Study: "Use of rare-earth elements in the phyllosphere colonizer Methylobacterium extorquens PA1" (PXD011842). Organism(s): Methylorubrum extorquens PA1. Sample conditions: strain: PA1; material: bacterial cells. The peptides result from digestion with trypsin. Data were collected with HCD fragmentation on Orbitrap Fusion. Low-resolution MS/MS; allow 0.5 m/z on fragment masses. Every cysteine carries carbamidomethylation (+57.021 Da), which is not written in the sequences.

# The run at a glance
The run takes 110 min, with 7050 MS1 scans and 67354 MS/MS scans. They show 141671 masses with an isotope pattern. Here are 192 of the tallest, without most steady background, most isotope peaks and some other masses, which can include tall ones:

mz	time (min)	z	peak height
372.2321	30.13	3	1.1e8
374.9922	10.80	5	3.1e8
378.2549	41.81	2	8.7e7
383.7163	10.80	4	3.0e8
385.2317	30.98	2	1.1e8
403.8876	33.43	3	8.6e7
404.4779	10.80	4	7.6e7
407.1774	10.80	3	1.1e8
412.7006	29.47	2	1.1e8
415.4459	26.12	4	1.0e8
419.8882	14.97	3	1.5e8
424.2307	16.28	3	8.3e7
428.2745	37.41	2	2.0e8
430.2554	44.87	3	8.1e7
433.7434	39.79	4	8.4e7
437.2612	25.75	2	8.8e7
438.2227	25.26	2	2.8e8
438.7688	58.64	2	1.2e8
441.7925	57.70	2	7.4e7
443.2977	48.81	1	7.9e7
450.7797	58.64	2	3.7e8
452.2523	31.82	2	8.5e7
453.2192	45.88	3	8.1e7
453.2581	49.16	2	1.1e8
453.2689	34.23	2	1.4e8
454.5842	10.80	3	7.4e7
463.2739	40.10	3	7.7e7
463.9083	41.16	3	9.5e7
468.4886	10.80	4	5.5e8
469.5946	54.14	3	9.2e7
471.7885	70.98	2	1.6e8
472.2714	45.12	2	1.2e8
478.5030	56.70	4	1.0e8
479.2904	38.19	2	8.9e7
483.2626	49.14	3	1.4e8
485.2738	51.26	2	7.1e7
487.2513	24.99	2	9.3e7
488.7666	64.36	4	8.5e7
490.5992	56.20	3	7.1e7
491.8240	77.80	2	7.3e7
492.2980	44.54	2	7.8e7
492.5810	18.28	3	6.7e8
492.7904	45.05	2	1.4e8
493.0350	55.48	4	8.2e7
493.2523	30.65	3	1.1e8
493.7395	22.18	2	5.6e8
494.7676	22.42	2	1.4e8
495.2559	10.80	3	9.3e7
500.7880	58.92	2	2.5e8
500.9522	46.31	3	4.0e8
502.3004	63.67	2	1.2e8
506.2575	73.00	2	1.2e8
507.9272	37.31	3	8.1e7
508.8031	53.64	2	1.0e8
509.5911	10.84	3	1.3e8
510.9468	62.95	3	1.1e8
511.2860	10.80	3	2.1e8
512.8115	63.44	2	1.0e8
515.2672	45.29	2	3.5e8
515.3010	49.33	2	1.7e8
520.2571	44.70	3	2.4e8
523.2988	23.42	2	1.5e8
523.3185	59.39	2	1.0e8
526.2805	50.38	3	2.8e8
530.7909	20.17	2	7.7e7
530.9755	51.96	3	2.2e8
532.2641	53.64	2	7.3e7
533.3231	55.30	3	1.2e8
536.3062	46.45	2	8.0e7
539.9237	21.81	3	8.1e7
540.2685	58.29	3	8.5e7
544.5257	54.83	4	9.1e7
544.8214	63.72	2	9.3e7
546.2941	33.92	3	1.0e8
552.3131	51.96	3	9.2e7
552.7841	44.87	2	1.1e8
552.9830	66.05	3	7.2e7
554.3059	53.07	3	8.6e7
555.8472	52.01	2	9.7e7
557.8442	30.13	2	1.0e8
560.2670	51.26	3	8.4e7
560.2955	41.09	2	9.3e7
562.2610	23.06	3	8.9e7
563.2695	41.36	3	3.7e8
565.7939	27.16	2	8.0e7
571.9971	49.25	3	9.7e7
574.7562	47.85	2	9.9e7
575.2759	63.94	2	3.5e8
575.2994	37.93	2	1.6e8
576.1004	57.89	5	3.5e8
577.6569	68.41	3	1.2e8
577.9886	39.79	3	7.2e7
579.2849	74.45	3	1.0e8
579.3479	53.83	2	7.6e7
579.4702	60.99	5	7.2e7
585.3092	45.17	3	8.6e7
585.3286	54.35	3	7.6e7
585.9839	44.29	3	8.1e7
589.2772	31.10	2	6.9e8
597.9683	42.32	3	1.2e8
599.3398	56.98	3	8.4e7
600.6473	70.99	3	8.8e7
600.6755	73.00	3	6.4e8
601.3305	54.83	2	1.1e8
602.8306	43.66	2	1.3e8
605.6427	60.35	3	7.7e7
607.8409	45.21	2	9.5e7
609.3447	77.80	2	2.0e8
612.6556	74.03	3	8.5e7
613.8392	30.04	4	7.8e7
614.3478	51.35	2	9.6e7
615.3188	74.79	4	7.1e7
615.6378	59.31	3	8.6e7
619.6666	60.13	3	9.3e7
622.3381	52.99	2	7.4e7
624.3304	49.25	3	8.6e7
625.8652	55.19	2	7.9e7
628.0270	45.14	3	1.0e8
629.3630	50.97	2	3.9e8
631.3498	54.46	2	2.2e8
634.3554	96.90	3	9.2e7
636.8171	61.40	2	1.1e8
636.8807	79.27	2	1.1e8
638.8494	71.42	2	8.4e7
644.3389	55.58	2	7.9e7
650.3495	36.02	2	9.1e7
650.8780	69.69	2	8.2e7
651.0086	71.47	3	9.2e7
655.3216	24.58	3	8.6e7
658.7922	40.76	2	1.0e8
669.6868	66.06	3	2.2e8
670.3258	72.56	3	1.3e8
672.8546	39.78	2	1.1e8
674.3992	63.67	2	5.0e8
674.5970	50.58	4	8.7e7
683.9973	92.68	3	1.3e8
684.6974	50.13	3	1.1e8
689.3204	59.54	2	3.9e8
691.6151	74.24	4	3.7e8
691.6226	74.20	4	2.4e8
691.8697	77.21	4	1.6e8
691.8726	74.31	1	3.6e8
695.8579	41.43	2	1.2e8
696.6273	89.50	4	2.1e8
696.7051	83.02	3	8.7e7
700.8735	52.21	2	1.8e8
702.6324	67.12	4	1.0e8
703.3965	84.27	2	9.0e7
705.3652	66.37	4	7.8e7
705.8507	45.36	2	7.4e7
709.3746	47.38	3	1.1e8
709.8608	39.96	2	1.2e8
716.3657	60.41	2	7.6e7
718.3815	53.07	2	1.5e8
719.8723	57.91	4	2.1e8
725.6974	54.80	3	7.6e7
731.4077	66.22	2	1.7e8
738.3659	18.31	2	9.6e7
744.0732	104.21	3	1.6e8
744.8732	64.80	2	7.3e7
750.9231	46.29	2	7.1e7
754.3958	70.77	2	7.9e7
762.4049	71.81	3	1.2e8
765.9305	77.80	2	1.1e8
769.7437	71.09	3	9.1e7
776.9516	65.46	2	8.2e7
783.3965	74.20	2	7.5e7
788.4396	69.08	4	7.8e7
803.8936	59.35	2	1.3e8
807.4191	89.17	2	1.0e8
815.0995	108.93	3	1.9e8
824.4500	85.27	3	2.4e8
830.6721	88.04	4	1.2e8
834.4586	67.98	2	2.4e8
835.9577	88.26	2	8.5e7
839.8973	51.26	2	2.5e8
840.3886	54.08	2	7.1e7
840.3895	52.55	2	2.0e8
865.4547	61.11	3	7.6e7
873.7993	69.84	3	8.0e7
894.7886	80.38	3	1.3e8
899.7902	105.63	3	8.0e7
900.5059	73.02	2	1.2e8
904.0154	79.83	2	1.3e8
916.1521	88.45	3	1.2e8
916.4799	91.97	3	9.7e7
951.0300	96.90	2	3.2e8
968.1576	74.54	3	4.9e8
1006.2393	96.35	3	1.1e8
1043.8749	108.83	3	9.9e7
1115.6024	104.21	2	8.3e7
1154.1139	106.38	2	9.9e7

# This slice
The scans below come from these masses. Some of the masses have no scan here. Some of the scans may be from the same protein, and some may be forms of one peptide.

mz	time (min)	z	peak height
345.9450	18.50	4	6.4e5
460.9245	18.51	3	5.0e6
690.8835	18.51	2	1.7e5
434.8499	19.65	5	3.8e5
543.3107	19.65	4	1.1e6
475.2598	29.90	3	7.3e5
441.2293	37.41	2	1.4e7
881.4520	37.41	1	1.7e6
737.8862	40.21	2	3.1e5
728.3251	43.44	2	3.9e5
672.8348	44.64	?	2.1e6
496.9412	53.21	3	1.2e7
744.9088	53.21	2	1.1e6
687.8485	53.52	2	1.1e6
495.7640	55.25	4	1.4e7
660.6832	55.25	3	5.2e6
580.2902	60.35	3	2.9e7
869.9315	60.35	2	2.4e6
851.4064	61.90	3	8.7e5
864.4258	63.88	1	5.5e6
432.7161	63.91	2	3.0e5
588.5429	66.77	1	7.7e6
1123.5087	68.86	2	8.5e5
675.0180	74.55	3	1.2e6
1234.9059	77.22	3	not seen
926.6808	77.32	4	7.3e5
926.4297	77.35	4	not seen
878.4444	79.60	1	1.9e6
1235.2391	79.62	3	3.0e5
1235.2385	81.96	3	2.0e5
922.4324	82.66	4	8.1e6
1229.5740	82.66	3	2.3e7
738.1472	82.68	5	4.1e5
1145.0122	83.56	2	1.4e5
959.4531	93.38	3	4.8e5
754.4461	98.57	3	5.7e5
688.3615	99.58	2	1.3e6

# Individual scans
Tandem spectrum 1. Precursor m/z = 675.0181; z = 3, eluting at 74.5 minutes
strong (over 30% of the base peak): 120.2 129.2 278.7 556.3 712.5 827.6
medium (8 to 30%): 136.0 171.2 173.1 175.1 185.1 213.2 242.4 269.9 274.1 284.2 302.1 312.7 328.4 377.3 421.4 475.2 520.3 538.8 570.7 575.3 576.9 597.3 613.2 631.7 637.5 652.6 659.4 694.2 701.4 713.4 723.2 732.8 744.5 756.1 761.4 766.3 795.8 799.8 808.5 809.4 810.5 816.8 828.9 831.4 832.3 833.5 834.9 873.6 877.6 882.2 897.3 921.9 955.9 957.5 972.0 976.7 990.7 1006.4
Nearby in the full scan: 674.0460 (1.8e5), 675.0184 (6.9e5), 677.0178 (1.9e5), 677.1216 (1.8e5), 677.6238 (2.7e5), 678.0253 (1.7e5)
ID: no confident match

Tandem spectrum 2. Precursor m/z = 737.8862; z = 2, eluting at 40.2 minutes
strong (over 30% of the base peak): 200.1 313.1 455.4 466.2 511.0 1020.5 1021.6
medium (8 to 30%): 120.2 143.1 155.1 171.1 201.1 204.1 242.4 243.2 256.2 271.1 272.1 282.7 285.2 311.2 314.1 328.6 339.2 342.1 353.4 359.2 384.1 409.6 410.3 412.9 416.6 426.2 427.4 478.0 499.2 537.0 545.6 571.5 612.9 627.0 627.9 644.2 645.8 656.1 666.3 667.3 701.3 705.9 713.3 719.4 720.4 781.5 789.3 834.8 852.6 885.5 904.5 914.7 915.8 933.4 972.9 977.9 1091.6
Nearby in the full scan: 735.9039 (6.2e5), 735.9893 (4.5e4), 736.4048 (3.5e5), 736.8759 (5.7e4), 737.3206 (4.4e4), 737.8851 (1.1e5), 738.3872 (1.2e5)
ID: GAALAAPAADAEPPPR
Certainty: 0.99
From: HlyC/CorC family of transporters with CBS domains (TK0001_2527, A0A2N9AP93, Methylorubrum extorquens)
Peak assignments: 200.1 = b3+ | 285.2 = a4+ | 313.1 = b4+ | 384.1 = b5+ | 455.4 = b6+ | 466.2 = y4+ | 511.0 = y10++ | 666.3 = y6+ | 781.5 = y7+ | 852.6 = y8+ | 1020.5 = y10+ | 1021.6 = y10+ isotope | 1091.6 = y11+

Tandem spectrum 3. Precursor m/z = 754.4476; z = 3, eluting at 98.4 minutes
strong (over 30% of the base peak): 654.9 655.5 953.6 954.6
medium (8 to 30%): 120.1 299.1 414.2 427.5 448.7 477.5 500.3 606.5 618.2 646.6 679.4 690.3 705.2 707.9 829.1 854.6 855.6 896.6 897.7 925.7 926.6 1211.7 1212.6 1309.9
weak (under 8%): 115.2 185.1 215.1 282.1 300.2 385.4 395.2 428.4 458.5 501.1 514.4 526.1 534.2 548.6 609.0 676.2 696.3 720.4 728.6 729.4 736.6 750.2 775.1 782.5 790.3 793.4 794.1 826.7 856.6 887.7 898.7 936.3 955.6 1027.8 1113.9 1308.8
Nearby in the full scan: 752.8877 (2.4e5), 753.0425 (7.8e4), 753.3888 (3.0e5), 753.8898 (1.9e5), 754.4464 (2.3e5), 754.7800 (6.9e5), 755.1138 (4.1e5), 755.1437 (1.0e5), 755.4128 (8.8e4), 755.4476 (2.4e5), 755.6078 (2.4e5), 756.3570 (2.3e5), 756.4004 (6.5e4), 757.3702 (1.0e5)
ID: IQRPVLFVPPSMPAIDLLVR
Certainty: 0.90
From: HlyC/CorC family of transporters with CBS domains (TK0001_2527, A0A2N9AP93, Methylorubrum extorquens)
Peak assignments: 120.1 = Imm-F | 448.7 = y8++ | 477.5 = b8++ | 500.3 = y4+ | 514.4 = y9++ | 526.1 = b9++ | 606.5 = y11++ | 609.0 = b11-H2O++ | 618.2 = b11++ | 654.9 = y12++ | 679.4 = a6+ | 728.6 = y6+ | 782.5 = y7-NH3+ | 854.6 = b7+ | 855.6 = b7+ isotope | 896.6 = y8+ | 925.7 = a8+ | 953.6 = b8+ | 954.6 = b8+ isotope | 1211.7 = y11+ | 1212.6 = y11+ isotope | 1308.8 = y12+

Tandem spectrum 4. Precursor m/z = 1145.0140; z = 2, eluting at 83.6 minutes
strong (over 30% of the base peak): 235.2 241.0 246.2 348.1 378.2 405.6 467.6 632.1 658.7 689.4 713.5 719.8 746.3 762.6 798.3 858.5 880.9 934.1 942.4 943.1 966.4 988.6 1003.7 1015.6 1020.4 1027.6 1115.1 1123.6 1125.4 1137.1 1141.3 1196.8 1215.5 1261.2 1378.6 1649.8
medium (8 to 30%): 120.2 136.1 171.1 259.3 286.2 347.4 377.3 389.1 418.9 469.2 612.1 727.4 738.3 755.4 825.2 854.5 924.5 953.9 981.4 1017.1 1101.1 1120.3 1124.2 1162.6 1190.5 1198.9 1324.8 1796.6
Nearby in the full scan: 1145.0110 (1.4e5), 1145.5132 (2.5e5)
ID: [Carbamyl]-TNFPHSANSQFFICFSDAR
Certainty: 0.75
From: Peptidyl-prolyl cis-trans isomerase (ppiB, A0A1S1P3R2, Methylorubrum extorquens), if the peptide is right
Peak assignments: 120.2 = Imm-F | 241.0 = b2-H2O+ | 246.2 = y2+ | 259.3 = b2+ | 378.2 = a3+ | 389.1 = b3-NH3+ | 689.4 = y11++ | 727.4 = b6+ | 738.3 = y6-NH3+ | 746.3 = y12++ | 755.4 = y6+ | 798.3 = b7+ | 825.2 = y14++ | 942.4 = y16++ | 981.4 = b9-H2O+ | 1015.6 = y8+ | 1162.6 = y9+ | 1649.8 = y14+

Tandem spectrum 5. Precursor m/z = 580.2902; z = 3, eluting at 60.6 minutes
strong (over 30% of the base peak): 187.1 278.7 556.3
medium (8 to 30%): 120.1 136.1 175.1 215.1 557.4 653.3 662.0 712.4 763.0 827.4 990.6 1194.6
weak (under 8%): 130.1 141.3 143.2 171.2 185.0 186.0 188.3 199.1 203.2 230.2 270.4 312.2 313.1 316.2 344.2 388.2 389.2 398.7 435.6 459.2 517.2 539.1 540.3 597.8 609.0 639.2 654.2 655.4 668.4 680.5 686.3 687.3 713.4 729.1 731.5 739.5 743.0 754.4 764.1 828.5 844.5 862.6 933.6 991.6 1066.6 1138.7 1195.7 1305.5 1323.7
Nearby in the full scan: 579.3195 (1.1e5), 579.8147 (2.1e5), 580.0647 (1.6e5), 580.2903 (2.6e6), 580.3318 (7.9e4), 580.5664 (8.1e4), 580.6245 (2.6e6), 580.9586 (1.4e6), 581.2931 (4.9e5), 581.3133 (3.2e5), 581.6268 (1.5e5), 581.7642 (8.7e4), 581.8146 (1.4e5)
ID: TLTTQGFYDGVPFHR
Certainty: 0.99
From: Peptidyl-prolyl cis-trans isomerase (ppiB, A0A1S1P3R2, Methylorubrum extorquens)
Peak assignments: 120.1 = Imm-F | 136.1 = Imm-Y | 175.1 = y1+ | 187.1 = a2+ | 215.1 = b2+ | 230.2 = y3++ | 278.7 = y4++ | 312.2 = y2+ | 316.2 = b3+ | 556.3 = y4+ | 557.4 = y4+ isotope | 597.8 = y10++ | 653.3 = y11-NH3++ or y11-H2O++ | 662.0 = y11++ | 712.4 = y6+ | 713.4 = y6+ isotope | 763.0 = y13++ | 827.4 = y7+ | 828.5 = y7+ isotope | 990.6 = y8+ | 991.6 = y8+ isotope | 1194.6 = y10+ | 1195.7 = y10+ isotope

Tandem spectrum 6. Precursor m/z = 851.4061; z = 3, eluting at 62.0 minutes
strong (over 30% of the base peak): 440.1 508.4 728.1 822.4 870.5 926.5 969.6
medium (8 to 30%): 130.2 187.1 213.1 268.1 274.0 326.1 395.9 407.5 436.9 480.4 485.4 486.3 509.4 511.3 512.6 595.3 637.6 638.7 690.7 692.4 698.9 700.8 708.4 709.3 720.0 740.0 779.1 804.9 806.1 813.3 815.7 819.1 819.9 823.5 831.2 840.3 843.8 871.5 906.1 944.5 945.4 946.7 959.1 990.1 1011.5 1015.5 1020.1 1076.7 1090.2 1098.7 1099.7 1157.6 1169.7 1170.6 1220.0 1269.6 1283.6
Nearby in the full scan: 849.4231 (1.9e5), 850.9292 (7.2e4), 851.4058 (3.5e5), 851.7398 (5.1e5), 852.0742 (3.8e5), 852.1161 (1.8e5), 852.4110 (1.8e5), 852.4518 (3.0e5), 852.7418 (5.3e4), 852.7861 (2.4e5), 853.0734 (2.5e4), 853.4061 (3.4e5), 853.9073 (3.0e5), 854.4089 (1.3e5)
ID: PTGTGSGGSELPDLNAEFNAEPHVR
Certainty: 0.99
From: Peptidyl-prolyl cis-trans isomerase (ppiB, A0A1S1P3R2, Methylorubrum extorquens)
Peak assignments: 485.4 = y8++ | 508.4 = y4+ | 509.4 = y4+ isotope | 637.6 = y5+ | 692.4 = b15++ | 698.9 = y12++ | 708.4 = y6+ | 728.1 = b16++ | 804.9 = y14++ | 822.4 = y7+ | 823.5 = y7+ isotope | 944.5 = b11+ | 969.6 = y8+ or y17++ | 1098.7 = y9+ or y21++ | 1169.7 = y10+ | 1170.6 = y10+ isotope | 1269.6 = b14+ | 1283.6 = y11+

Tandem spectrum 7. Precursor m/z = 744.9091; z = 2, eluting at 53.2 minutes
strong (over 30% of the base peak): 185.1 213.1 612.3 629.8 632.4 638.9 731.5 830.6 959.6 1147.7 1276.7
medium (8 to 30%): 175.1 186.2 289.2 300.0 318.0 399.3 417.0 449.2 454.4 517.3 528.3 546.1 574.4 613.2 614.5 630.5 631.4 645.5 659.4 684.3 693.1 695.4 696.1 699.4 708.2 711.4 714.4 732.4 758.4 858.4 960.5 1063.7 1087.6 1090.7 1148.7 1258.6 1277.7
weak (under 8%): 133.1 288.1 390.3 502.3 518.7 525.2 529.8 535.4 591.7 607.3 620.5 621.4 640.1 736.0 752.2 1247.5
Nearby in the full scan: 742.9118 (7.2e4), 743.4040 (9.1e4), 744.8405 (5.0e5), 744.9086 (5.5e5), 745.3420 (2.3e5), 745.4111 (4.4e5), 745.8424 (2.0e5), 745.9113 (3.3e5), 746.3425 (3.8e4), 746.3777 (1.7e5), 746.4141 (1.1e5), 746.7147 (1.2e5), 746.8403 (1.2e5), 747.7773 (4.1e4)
ID: VIEGMEVVDTIKR
Certainty: 0.99
From: Peptidyl-prolyl cis-trans isomerase (ppiB, A0A1S1P3R2, Methylorubrum extorquens)
Peak assignments: 175.1 = y1+ | 185.1 = a2+ | 213.1 = b2+ | 399.3 = b4+ or y3-NH3+ | 502.3 = a5+ | 517.3 = y4+ | 546.1 = y9++ | 574.4 = y10++ | 632.4 = y5+ | 638.9 = y11++ | 659.4 = b6+ | 695.4 = y12++ | 714.4 = y6-NH3+ | 731.5 = y6+ | 732.4 = y6+ isotope | 736.0 = parent-H2O++ | 758.4 = b7+ | 830.6 = y7+ | 959.6 = y8+ | 960.5 = y8+ isotope | 1090.7 = y9+ | 1147.7 = y10+ | 1148.7 = y10+ isotope | 1258.6 = y11-H2O+ | 1276.7 = y11+ | 1277.7 = y11+ isotope

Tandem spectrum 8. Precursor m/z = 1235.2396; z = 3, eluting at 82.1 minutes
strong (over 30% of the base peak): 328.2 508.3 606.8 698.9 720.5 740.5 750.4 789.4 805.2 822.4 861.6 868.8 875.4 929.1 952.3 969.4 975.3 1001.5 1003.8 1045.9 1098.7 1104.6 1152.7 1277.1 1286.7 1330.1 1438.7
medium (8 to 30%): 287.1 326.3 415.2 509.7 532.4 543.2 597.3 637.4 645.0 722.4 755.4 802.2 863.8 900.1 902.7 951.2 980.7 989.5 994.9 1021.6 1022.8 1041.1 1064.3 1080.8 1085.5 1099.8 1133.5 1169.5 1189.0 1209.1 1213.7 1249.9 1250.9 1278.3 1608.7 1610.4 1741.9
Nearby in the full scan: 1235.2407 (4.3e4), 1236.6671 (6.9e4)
ID: VIDGFM[Oxidation]AQTGDPTGTGSGGSELPDLNAEFNAEPHVR picked at isotope +1
Certainty: 0.90
From: Peptidyl-prolyl cis-trans isomerase (ppiB, A0A1S1P3R2, Methylorubrum extorquens)
Peak assignments: 328.2 = b3+ | 508.3 = y4+ | 532.4 = b5+ | 637.4 = y5+ | 698.9 = y12++ | 722.4 = a7+ | 750.4 = b7+ | 822.4 = y7+ | 861.6 = y15++ | 969.4 = y8+ | 989.5 = y18-NH3++ or y18-H2O++ | 1098.7 = y21++ | 1133.5 = b11-H2O+ | 1169.5 = y10+ | 1608.7 = y14+

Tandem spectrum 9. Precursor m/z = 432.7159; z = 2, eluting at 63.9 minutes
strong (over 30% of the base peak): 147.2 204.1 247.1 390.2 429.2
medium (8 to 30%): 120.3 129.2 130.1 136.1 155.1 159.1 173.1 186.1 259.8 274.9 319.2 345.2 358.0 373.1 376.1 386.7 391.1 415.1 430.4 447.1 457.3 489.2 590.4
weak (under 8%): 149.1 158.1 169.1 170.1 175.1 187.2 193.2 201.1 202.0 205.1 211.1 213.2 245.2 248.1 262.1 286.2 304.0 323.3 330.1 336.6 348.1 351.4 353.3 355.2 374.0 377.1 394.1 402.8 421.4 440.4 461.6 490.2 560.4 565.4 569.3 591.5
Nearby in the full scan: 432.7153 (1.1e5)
ID: [Gln->pyro-Glu]-QYTVWGK
Certainty: 0.99
From: Peptidyl-prolyl cis-trans isomerase (ppiB, A0A1S1P3R2, Methylorubrum extorquens)
Peak assignments: 136.1 = Imm-Y | 147.2 = y1+ | 159.1 = Imm-W | 186.1 = y2-H2O+ | 204.1 = y2+ | 247.1 = a2+ | 274.9 = b2+ | 348.1 = a3+ | 358.0 = b3-H2O+ | 373.1 = y3-NH3+ | 376.1 = b3+ | 390.2 = y3+ | 391.1 = y3+ isotope | 457.3 = b4-H2O+ | 489.2 = y4+ | 490.2 = y4+ isotope | 590.4 = y5+ | 591.5 = y5+ isotope

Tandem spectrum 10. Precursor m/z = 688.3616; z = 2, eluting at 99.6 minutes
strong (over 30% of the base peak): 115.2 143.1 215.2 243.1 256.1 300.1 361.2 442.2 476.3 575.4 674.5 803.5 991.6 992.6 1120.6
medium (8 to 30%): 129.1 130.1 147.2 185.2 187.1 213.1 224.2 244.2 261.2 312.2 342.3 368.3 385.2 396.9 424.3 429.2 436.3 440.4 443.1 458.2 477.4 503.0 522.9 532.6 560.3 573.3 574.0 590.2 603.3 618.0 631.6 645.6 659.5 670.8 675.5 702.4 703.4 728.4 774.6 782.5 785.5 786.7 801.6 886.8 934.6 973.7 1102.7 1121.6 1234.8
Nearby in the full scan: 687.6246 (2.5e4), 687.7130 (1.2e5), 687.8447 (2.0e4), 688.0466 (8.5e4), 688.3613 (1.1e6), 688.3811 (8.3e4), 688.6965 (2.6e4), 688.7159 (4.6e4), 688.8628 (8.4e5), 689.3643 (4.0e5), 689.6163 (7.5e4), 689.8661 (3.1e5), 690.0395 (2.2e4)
ID: [Carbamyl]-VIEGMEVVDTIK
Certainty: 0.90
From: Peptidyl-prolyl cis-trans isomerase (ppiB, A0A1S1P3R2, Methylorubrum extorquens)
Peak assignments: 115.2 = a1+ | 129.1 = y1-H2O+ | 130.1 = y1-NH3+ | 143.1 = b1+ | 147.2 = y1+ | 256.1 = b2+ | 361.2 = y3+ | 385.2 = b3+ | 424.3 = b4-H2O+ | 442.2 = b4+ | 443.1 = b4+ isotope | 476.3 = y4+ | 477.4 = y4+ isotope | 573.3 = b5+ | 575.4 = y5+ | 674.5 = y6+ | 675.5 = y6+ isotope | 702.4 = b6+ | 785.5 = y7-H2O+ | 803.5 = y7+ | 934.6 = y8+ | 991.6 = y9+ | 992.6 = y9+ isotope | 1120.6 = y10+ | 1121.6 = y10+ isotope

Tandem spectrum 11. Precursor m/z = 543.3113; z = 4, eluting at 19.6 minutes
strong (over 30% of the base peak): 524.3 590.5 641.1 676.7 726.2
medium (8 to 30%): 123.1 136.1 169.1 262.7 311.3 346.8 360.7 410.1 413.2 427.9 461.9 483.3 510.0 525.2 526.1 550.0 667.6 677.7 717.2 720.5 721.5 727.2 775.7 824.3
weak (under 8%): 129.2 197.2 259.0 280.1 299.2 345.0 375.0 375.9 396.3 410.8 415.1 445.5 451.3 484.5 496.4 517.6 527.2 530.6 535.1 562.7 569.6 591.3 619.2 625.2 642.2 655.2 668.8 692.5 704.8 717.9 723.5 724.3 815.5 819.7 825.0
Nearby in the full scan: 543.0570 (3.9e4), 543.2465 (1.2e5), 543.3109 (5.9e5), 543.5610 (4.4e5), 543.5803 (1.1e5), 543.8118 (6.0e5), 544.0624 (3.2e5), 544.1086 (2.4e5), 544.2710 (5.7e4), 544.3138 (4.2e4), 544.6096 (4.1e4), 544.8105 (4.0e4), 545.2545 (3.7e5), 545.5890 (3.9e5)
ID: RAAPQPVVATGAEAKPTPRPR
Certainty: 0.99
From: HlyC/CorC family of transporters with CBS domains (TK0001_2527, A0A2N9AP93, Methylorubrum extorquens)
Peak assignments: 262.7 = b5++ | 299.2 = b3+ | 311.3 = b6++ | 360.7 = b7++ | 396.3 = b4+ | 410.1 = b8++ or y3-H2O+ | 427.9 = y12+++ or y3+ | 461.9 = y8++ | 524.3 = b5+ | 590.5 = y11++ | 641.1 = y12++ | 676.7 = y13++ | 720.5 = b7+ | 723.5 = y6+ | 726.2 = y14++ | 775.7 = y15++ | 824.3 = y16++

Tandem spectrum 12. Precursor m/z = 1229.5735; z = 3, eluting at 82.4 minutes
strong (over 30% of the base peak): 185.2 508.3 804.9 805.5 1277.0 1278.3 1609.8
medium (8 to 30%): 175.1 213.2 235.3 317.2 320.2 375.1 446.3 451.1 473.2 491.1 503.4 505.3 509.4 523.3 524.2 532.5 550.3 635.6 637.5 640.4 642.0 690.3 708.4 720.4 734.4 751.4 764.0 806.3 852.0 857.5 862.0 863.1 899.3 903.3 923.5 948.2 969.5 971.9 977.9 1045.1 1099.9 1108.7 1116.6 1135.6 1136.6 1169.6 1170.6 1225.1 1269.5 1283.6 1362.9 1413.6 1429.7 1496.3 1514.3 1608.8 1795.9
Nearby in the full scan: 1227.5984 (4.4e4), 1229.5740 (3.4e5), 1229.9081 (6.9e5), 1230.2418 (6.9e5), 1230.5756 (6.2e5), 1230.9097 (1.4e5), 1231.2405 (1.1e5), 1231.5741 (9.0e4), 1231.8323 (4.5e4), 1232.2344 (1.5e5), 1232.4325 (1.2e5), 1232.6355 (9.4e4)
Relative to scan 6, the neutral mass is about 1134.50 Da heavier. Recurring here: scan 6's y4+, y5+, y6+, y10+, y11+ and y14++.
ID: VIDGFMAQTGDPTGTGSGGSELPDLNAEFNAEPHVR
Certainty: 0.90
From: Peptidyl-prolyl cis-trans isomerase (ppiB, A0A1S1P3R2, Methylorubrum extorquens)
Peak assignments: 175.1 = y1+ | 185.2 = a2+ | 213.2 = b2+ | 508.3 = y4+ | 509.4 = y4+ isotope | 637.5 = y5+ | 708.4 = y6+ | 734.4 = b7+ | 804.9 = y14++ | 969.5 = y8+ | 1135.6 = b11+ | 1169.6 = y10+ | 1170.6 = y10+ isotope | 1277.0 = y25++ | 1283.6 = y11+ | 1362.9 = y27++ | 1413.6 = y28++ | 1608.8 = y14+

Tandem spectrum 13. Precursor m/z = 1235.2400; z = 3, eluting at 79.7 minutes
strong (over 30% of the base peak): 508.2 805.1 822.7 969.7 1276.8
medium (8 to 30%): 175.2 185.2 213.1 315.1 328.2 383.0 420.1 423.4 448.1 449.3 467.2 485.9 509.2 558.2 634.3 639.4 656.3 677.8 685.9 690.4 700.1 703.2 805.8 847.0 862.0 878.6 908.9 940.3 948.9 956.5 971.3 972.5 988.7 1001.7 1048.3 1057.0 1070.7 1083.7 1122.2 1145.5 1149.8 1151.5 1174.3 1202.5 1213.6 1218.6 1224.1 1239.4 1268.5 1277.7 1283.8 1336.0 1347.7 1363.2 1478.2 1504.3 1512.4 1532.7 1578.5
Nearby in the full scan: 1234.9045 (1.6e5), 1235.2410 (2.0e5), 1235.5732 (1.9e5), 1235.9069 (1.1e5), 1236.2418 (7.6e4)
ID: VIDGFM[Oxidation]AQTGDPTGTGSGGSELPDLNAEFNAEPHVR picked at isotope +1
Certainty: 0.80
From: Peptidyl-prolyl cis-trans isomerase (ppiB, A0A1S1P3R2, Methylorubrum extorquens), if the peptide is right
Peak assignments: 175.2 = y1+ | 185.2 = a2+ | 213.1 = b2+ | 328.2 = b3+ | 508.2 = y4+ | 509.2 = y4+ isotope | 805.1 = y14++ | 822.7 = y7+ | 878.6 = b8+ | 969.7 = y8+ | 1048.3 = b22++ | 1151.5 = b11+ | 1276.8 = y25++ | 1283.8 = y11+

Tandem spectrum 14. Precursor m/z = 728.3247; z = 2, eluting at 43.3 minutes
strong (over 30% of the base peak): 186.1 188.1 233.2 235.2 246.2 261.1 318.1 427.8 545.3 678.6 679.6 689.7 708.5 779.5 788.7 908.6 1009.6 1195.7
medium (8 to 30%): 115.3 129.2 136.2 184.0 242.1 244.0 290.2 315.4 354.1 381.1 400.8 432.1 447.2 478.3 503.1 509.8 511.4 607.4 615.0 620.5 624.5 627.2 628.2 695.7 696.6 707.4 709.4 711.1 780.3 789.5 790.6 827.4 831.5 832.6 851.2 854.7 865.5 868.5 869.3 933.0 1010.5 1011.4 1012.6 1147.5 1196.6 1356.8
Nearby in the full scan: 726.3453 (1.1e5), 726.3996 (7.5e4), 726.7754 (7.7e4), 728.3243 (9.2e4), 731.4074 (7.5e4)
ID: MEGETEAYIADAR
Certainty: 0.99
From: HlyC/CorC family of transporters with CBS domains (TK0001_2527, A0A2N9AP93, Methylorubrum extorquens)
Peak assignments: 136.2 = Imm-Y | 233.2 = a2+ | 246.2 = y2+ | 261.1 = b2+ | 290.2 = a3+ | 318.1 = b3+ | 432.1 = y4+ | 447.2 = b4+ | 545.3 = y5+ | 708.5 = y6+ | 709.4 = y6+ isotope | 779.5 = y7+ | 780.3 = y7+ isotope | 908.6 = y8+ | 1009.6 = y9+ | 1010.5 = y9+ isotope | 1195.7 = y11+ | 1196.6 = y11+ isotope

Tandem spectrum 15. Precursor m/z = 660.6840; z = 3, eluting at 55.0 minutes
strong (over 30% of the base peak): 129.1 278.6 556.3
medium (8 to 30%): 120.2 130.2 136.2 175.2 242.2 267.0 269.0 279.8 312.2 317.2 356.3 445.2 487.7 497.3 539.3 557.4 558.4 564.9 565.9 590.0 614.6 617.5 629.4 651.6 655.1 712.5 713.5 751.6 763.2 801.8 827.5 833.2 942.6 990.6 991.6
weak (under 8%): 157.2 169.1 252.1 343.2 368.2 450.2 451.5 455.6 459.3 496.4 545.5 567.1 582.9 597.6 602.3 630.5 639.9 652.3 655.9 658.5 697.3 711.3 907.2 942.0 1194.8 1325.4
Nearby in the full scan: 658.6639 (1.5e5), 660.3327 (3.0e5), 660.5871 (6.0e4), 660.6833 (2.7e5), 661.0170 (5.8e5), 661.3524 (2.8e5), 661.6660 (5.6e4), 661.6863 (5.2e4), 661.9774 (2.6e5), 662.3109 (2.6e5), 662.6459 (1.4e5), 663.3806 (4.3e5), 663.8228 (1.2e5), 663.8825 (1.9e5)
Compared with scan 5, the neutral mass is about 241.18 Da heavier. Shared peaks include scan 5's y1+, y2+, y4+, y4++, y6+, y7+ and y13++.
ID: IKTLTTQGFYDGVPFHR
Certainty: 0.99
From: Peptidyl-prolyl cis-trans isomerase (ppiB, A0A1S1P3R2, Methylorubrum extorquens)
Peak assignments: 120.2 = Imm-F | 136.2 = Imm-Y | 157.2 = y1-H2O+ | 175.2 = y1+ | 242.2 = b2+ | 278.6 = y4++ | 312.2 = y2+ | 343.2 = b3+ | 459.3 = y3+ | 539.3 = y4-NH3+ or b5-H2O+ | 556.3 = y4+ | 658.5 = b6+ | 712.5 = y6+ | 713.5 = y6+ isotope | 763.2 = y13++ | 827.5 = y7+ | 990.6 = b9+ or y8+

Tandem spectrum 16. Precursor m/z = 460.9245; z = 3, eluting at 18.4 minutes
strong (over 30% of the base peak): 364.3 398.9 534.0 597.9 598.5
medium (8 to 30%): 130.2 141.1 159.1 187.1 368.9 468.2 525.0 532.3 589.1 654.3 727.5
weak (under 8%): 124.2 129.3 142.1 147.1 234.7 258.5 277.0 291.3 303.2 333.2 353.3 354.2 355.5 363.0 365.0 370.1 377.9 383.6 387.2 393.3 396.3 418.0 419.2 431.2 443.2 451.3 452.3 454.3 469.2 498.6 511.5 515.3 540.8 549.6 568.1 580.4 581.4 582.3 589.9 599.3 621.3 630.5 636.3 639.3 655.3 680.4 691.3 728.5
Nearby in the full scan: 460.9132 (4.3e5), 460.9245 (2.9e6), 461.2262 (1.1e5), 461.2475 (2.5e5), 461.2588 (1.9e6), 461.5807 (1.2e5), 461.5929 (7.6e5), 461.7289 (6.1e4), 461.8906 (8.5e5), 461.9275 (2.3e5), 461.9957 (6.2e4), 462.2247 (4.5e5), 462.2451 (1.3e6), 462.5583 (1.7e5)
ID: GEPVRDPDRIVK
Certainty: 0.99
From: Peptidyl-prolyl cis-trans isomerase (ppiB, A0A1S1P3R2, Methylorubrum extorquens)
Peak assignments: 130.2 = y1-NH3+ | 147.1 = y1+ | 159.1 = a2+ | 187.1 = b2+ | 364.3 = y6++ | 398.9 = y10+++ | 515.3 = y4+ | 597.9 = y10++ | 630.5 = y5+ | 654.3 = b6+ | 655.3 = b6+ isotope | 727.5 = y6+ | 728.5 = y6+ isotope

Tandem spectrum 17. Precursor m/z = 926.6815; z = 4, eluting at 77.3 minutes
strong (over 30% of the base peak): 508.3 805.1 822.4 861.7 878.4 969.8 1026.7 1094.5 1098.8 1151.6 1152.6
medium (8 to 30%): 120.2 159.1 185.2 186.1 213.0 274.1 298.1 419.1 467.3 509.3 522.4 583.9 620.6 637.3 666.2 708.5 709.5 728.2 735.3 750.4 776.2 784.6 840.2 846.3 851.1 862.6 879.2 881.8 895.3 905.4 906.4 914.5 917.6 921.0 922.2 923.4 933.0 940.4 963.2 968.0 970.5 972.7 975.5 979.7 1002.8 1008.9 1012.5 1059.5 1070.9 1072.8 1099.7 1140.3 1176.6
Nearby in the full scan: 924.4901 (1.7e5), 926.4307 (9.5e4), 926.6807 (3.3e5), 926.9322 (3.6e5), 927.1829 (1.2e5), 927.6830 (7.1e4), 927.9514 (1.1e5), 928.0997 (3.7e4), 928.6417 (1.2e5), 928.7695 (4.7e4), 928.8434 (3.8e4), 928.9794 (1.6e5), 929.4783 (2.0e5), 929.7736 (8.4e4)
ID: VIDGFM[Oxidation]AQTGDPTGTGSGGSELPDLNAEFNAEPHVR picked at isotope +1
Certainty: 0.90
From: Peptidyl-prolyl cis-trans isomerase (ppiB, A0A1S1P3R2, Methylorubrum extorquens)
Peak assignments: 120.2 = Imm-F | 185.2 = a2+ | 213.0 = b2+ | 274.1 = y2+ | 508.3 = y4+ | 509.3 = y4+ isotope | 637.3 = y5+ | 708.5 = y6+ | 750.4 = b7+ | 805.1 = y14++ | 822.4 = y7+ | 861.7 = y15++ | 878.4 = b8+ | 922.2 = parent-H2O++++ | 969.8 = y17++ or y8+ | 1008.9 = y30+++ | 1026.7 = y19++ | 1098.8 = y21++ | 1151.6 = b11+ | 1152.6 = b11+ isotope

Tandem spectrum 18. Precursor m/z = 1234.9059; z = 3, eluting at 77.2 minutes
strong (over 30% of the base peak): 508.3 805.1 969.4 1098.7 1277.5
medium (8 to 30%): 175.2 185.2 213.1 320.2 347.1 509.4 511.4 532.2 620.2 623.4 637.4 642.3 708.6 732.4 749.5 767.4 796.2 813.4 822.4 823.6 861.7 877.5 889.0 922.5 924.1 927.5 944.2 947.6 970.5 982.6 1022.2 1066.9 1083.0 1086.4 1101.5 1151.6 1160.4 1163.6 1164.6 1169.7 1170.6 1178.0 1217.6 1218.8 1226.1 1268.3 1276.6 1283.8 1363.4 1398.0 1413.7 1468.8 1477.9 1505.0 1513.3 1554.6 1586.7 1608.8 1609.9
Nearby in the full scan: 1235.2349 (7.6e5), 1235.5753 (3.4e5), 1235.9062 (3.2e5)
Against scan 12, the neutral mass is about 16.00 Da heavier. The peaks in common include that scan's y5+, y6+, y8+, y10+, y11+, y14+, y14++ and y25++. Shifted by that mass: that scan's b11+ to 1151.6.
ID: VIDGFM[Oxidation]AQTGDPTGTGSGGSELPDLNAEFNAEPHVR
Certainty: 0.90
From: Peptidyl-prolyl cis-trans isomerase (ppiB, A0A1S1P3R2, Methylorubrum extorquens)
Peak assignments: 175.2 = y1+ | 185.2 = a2+ | 213.1 = b2+ | 508.3 = y4+ | 509.4 = y4+ isotope | 532.2 = b5+ | 637.4 = y5+ | 642.3 = y11++ | 708.6 = y6+ | 732.4 = b7-H2O+ | 805.1 = y14++ | 822.4 = y7+ | 861.7 = y15++ | 969.4 = y8+ | 970.5 = y8+ isotope | 982.6 = b21-H2O++ | 1098.7 = y21++ | 1151.6 = b11+ | 1169.7 = y10+ | 1178.0 = y23++ | 1276.6 = y25++ | 1283.8 = y11+ | 1586.7 = y31++ | 1608.8 = y14+ | 1609.9 = y14+ isotope

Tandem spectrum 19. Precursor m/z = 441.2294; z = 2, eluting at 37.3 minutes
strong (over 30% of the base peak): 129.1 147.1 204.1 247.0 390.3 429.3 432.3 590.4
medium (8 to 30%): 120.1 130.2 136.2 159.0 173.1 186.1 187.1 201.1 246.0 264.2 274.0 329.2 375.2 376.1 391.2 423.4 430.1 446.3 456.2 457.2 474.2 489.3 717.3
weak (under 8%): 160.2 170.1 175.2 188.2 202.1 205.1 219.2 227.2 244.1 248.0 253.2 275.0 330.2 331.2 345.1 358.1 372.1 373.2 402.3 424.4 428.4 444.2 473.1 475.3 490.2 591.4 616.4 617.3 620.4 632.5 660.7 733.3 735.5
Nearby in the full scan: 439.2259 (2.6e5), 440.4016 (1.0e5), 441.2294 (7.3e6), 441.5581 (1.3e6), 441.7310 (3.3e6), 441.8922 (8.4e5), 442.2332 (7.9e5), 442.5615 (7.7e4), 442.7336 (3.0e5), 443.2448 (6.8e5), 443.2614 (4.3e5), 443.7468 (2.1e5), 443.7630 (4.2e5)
Compared with scan 9, this peptide measures about 17.03 Da heavier. Recurring here: that scan's y1+, y2+, y3+, y4+ and y5+.
ID: QYTVWGK
Certainty: 0.99
From: Peptidyl-prolyl cis-trans isomerase (ppiB, A0A1S1P3R2, Methylorubrum extorquens)
Peak assignments: 129.1 = y1-H2O+ | 136.2 = Imm-Y | 147.1 = y1+ | 159.0 = Imm-W | 186.1 = y2-H2O+ | 204.1 = y2+ | 264.2 = a2+ | 375.2 = b3-H2O+ | 376.1 = b3-NH3+ | 390.3 = y3+ | 391.2 = y3+ isotope | 432.3 = parent-H2O++ | 474.2 = b4-H2O+ | 489.3 = y4+ | 490.2 = y4+ isotope | 590.4 = y5+ | 591.4 = y5+ isotope | 717.3 = b6-H2O+

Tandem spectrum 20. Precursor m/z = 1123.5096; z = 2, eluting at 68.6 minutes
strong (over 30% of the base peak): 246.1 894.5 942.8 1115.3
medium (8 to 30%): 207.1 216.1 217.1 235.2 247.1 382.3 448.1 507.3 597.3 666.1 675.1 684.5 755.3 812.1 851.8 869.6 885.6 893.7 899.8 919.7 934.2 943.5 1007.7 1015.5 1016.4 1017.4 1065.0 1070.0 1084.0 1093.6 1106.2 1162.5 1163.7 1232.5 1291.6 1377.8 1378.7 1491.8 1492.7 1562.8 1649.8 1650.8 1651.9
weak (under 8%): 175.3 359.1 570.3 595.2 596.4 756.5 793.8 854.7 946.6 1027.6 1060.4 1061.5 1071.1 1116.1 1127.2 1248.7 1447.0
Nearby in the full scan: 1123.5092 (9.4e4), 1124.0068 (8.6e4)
ID: TNFPHSANSQFFICFSDAR
Certainty: 0.99
From: Peptidyl-prolyl cis-trans isomerase (ppiB, A0A1S1P3R2, Methylorubrum extorquens)
Peak assignments: 175.3 = y1+ | 216.1 = b2+ | 246.1 = y2+ | 448.1 = y4+ | 595.2 = y5+ | 597.3 = b5+ | 684.5 = b6+ | 755.3 = y6+ or b7+ | 869.6 = b8+ | 942.8 = y16++ | 943.5 = b16++ | 1015.5 = y8+ | 1016.4 = y17++ | 1027.6 = b18-H2O++ | 1162.5 = y9+ | 1377.8 = y11+ | 1378.7 = b12+ | 1491.8 = y12+ or b13+ | 1562.8 = y13+ | 1649.8 = y14+

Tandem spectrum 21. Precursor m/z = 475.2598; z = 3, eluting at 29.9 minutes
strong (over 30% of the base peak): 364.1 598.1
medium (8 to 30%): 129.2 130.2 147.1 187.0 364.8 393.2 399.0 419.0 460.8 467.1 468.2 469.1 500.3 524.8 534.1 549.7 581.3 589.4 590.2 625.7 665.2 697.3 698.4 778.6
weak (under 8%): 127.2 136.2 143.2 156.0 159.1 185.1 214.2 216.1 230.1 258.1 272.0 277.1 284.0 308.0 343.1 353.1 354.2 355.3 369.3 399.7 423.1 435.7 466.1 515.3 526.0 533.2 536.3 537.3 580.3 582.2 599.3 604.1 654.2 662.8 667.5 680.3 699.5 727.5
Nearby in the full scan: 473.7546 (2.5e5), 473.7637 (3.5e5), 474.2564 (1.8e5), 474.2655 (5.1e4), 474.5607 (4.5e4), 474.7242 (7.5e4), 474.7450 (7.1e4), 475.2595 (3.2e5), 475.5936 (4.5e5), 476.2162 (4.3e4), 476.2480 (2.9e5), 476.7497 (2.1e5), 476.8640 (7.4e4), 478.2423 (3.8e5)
Relative to scan 16, the neutral mass is about 43.01 Da heavier. Recurring here: that scan's y1+, y4+, y6+, y6++, y10++ and y10+++. Shifted by that mass: that scan's b2+ to 230.1, b6+ to 697.3.
ID: [Carbamyl]-GEPVRDPDRIVK
Certainty: 0.85
From: Peptidyl-prolyl cis-trans isomerase (ppiB, A0A1S1P3R2, Methylorubrum extorquens)
Peak assignments: 129.2 = y1-H2O+ | 147.1 = y1+ | 230.1 = b2+ | 364.1 = y6++ | 399.0 = y10+++ | 500.3 = y8++ | 515.3 = y4+ | 533.2 = b9++ | 549.7 = y9++ | 598.1 = y10++ | 697.3 = b6+ | 698.4 = b6+ isotope | 727.5 = y6+

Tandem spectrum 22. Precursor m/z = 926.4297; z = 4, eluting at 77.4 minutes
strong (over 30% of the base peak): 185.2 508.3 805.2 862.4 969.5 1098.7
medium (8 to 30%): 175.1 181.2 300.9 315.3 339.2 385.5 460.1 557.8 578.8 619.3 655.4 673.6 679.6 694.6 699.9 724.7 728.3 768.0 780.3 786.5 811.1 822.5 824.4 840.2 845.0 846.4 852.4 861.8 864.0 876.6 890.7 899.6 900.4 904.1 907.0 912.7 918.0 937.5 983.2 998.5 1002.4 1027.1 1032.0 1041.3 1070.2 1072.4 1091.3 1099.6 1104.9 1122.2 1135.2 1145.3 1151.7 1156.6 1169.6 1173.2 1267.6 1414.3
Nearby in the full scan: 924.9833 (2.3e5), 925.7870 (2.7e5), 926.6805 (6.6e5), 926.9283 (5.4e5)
Same neutral mass as scan 18, in a different charge state and at about the same time. The peaks in common include that scan's y1+, y4+, y7+, y8+, y10+, y14++ and y21++.
ID: VIDGFM[Oxidation]AQTGDPTGTGSGGSELPDLNAEFNAEPHVR
Certainty: 0.90
From: Peptidyl-prolyl cis-trans isomerase (ppiB, A0A1S1P3R2, Methylorubrum extorquens)
Peak assignments: 175.1 = y1+ | 185.2 = a2+ | 508.3 = y4+ | 805.2 = y14++ | 822.5 = y7+ | 918.0 = b20-H2O++ | 969.5 = y8+ | 1070.2 = y20++ | 1098.7 = y21++ | 1151.7 = b11+ or y10-H2O+ | 1169.6 = y10+ | 1267.6 = b26++ or y25-H2O++

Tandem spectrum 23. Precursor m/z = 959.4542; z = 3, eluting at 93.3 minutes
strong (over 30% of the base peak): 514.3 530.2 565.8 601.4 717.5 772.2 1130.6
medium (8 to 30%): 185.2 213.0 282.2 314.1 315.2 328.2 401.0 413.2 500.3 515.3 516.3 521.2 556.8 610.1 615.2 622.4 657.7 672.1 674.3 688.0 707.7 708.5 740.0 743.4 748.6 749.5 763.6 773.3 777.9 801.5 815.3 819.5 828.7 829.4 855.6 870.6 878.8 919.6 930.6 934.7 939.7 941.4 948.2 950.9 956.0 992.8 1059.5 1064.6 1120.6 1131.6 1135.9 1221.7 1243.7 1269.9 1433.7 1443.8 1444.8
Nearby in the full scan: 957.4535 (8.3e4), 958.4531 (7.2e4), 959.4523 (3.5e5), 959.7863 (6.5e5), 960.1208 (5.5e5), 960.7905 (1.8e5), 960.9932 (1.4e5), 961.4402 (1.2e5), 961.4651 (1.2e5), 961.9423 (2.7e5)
ID: DSLRTDIEEALAEPDTGEDAFSPLER
Certainty: 0.99
From: HlyC/CorC family of transporters with CBS domains (TK0001_2527, A0A2N9AP93, Methylorubrum extorquens)
Peak assignments: 514.3 = y4+ | 530.2 = b9++ | 565.8 = b10++ | 601.4 = y5+ | 622.4 = b11++ | 717.5 = y13++ | 748.6 = y6+ | 749.5 = y6+ isotope | 801.5 = b7+ | 819.5 = y7+ | 828.7 = b15++ | 930.6 = b8+ | 1059.5 = b9+ | 1120.6 = y10+ | 1130.6 = b10+ | 1131.6 = b10+ isotope | 1221.7 = y11+ | 1243.7 = b11+ | 1433.7 = y13+ | 1443.8 = b13+ | 1444.8 = b13+ isotope

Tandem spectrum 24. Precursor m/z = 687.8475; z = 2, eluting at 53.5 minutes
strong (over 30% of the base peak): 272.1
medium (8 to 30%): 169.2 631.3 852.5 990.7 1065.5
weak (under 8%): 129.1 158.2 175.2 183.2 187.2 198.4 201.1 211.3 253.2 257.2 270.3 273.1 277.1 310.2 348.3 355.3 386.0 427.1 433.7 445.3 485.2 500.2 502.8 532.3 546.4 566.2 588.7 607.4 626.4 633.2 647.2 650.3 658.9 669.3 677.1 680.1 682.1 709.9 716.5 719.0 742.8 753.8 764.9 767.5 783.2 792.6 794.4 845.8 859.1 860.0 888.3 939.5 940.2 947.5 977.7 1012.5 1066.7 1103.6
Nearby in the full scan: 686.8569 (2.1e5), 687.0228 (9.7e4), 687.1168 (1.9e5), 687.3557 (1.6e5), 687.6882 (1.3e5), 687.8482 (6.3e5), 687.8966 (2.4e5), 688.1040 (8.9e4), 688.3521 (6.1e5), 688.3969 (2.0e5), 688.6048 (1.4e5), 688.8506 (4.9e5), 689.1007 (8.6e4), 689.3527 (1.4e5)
ID: LPVYGETLDDPR
Certainty: 0.99
From: HlyC/CorC family of transporters with CBS domains (TK0001_2527, A0A2N9AP93, Methylorubrum extorquens)
Peak assignments: 158.2 = y1-NH3+ | 175.2 = y1+ | 183.2 = a2+ | 211.3 = b2+ | 272.1 = y2+ | 310.2 = b3+ | 445.3 = a4+ | 485.2 = y4-NH3+ | 631.3 = y11++ or a6+ | 716.5 = y6+ | 1065.5 = y9+ | 1066.7 = y9+ isotope | 1103.6 = b10+

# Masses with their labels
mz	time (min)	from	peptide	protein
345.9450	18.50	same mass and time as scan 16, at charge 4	GEPVRDPDRIVK	ppiB
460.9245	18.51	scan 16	GEPVRDPDRIVK	ppiB
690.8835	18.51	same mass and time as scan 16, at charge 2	GEPVRDPDRIVK	ppiB
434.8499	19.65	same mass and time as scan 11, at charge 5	RAAPQPVVATGAEAKPTPRPR	HlyC/CorC family of transporters with CBS domains (A0A2N9AP93)
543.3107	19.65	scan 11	RAAPQPVVATGAEAKPTPRPR	HlyC/CorC family of transporters with CBS domains (A0A2N9AP93)
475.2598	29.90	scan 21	[Carbamyl]-GEPVRDPDRIVK	ppiB
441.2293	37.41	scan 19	QYTVWGK	ppiB
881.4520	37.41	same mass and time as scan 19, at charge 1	QYTVWGK	ppiB
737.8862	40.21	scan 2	GAALAAPAADAEPPPR	HlyC/CorC family of transporters with CBS domains (A0A2N9AP93)
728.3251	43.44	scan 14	MEGETEAYIADAR	HlyC/CorC family of transporters with CBS domains (A0A2N9AP93)
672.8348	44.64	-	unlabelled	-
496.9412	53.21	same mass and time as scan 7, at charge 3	VIEGMEVVDTIKR	ppiB
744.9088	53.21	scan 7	VIEGMEVVDTIKR	ppiB
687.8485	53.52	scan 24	LPVYGETLDDPR	HlyC/CorC family of transporters with CBS domains (A0A2N9AP93)
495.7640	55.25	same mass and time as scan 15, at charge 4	IKTLTTQGFYDGVPFHR	ppiB
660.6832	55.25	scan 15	IKTLTTQGFYDGVPFHR	ppiB
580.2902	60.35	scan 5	TLTTQGFYDGVPFHR	ppiB
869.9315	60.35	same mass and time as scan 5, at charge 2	TLTTQGFYDGVPFHR	ppiB
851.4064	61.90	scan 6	PTGTGSGGSELPDLNAEFNAEPHVR	ppiB
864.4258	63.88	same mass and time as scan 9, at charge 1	[Gln->pyro-Glu]-QYTVWGK	ppiB
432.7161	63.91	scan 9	[Gln->pyro-Glu]-QYTVWGK	ppiB
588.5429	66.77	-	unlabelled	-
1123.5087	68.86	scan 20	TNFPHSANSQFFICFSDAR	ppiB
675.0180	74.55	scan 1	unlabelled	-
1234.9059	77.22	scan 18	VIDGFM[Oxidation]AQTGDPTGTGSGGSELPDLNAEFNAEPHVR	ppiB
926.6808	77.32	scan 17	VIDGFM[Oxidation]AQTGDPTGTGSGGSELPDLNAEFNAEPHVR picked at isotope +1	ppiB
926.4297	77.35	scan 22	VIDGFM[Oxidation]AQTGDPTGTGSGGSELPDLNAEFNAEPHVR	ppiB
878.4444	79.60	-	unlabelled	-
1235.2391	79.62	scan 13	VIDGFM[Oxidation]AQTGDPTGTGSGGSELPDLNAEFNAEPHVR picked at isotope +1 (uncertain)	ppiB, if the peptide is right
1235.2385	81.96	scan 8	VIDGFM[Oxidation]AQTGDPTGTGSGGSELPDLNAEFNAEPHVR picked at isotope +1	ppiB
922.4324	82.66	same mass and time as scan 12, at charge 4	VIDGFMAQTGDPTGTGSGGSELPDLNAEFNAEPHVR	ppiB
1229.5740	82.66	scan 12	VIDGFMAQTGDPTGTGSGGSELPDLNAEFNAEPHVR	ppiB
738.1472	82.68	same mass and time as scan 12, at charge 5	VIDGFMAQTGDPTGTGSGGSELPDLNAEFNAEPHVR	ppiB
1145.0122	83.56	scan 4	[Carbamyl]-TNFPHSANSQFFICFSDAR (uncertain)	ppiB, if the peptide is right
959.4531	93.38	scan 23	DSLRTDIEEALAEPDTGEDAFSPLER	HlyC/CorC family of transporters with CBS domains (A0A2N9AP93)
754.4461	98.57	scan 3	IQRPVLFVPPSMPAIDLLVR	HlyC/CorC family of transporters with CBS domains (A0A2N9AP93)
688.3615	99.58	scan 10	[Carbamyl]-VIEGMEVVDTIK	ppiB

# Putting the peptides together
- Scans 2, 3, 11, 14, 23 and 24: 6 peptides of HlyC/CorC family of transporters with CBS domains (TK0001_2527, A0A2N9AP93, Methylorubrum extorquens). These scans cover residues 8-23, 40-65, 113-124, 146-166, 194-213 and 263-275 of its 382 residues.
- Scans 5, 6, 7, 8, 9, 10, 12, 15, 16, 17, 18, 19, 20, 21 and 22: 9 peptides of Peptidyl-prolyl cis-trans isomerase (ppiB, A0A1S1P3R2, Methylorubrum extorquens). These scans cover residues 33-85, 93-111 and 116-147 of its 153 residues. Scans 4 and 13 may belong here too.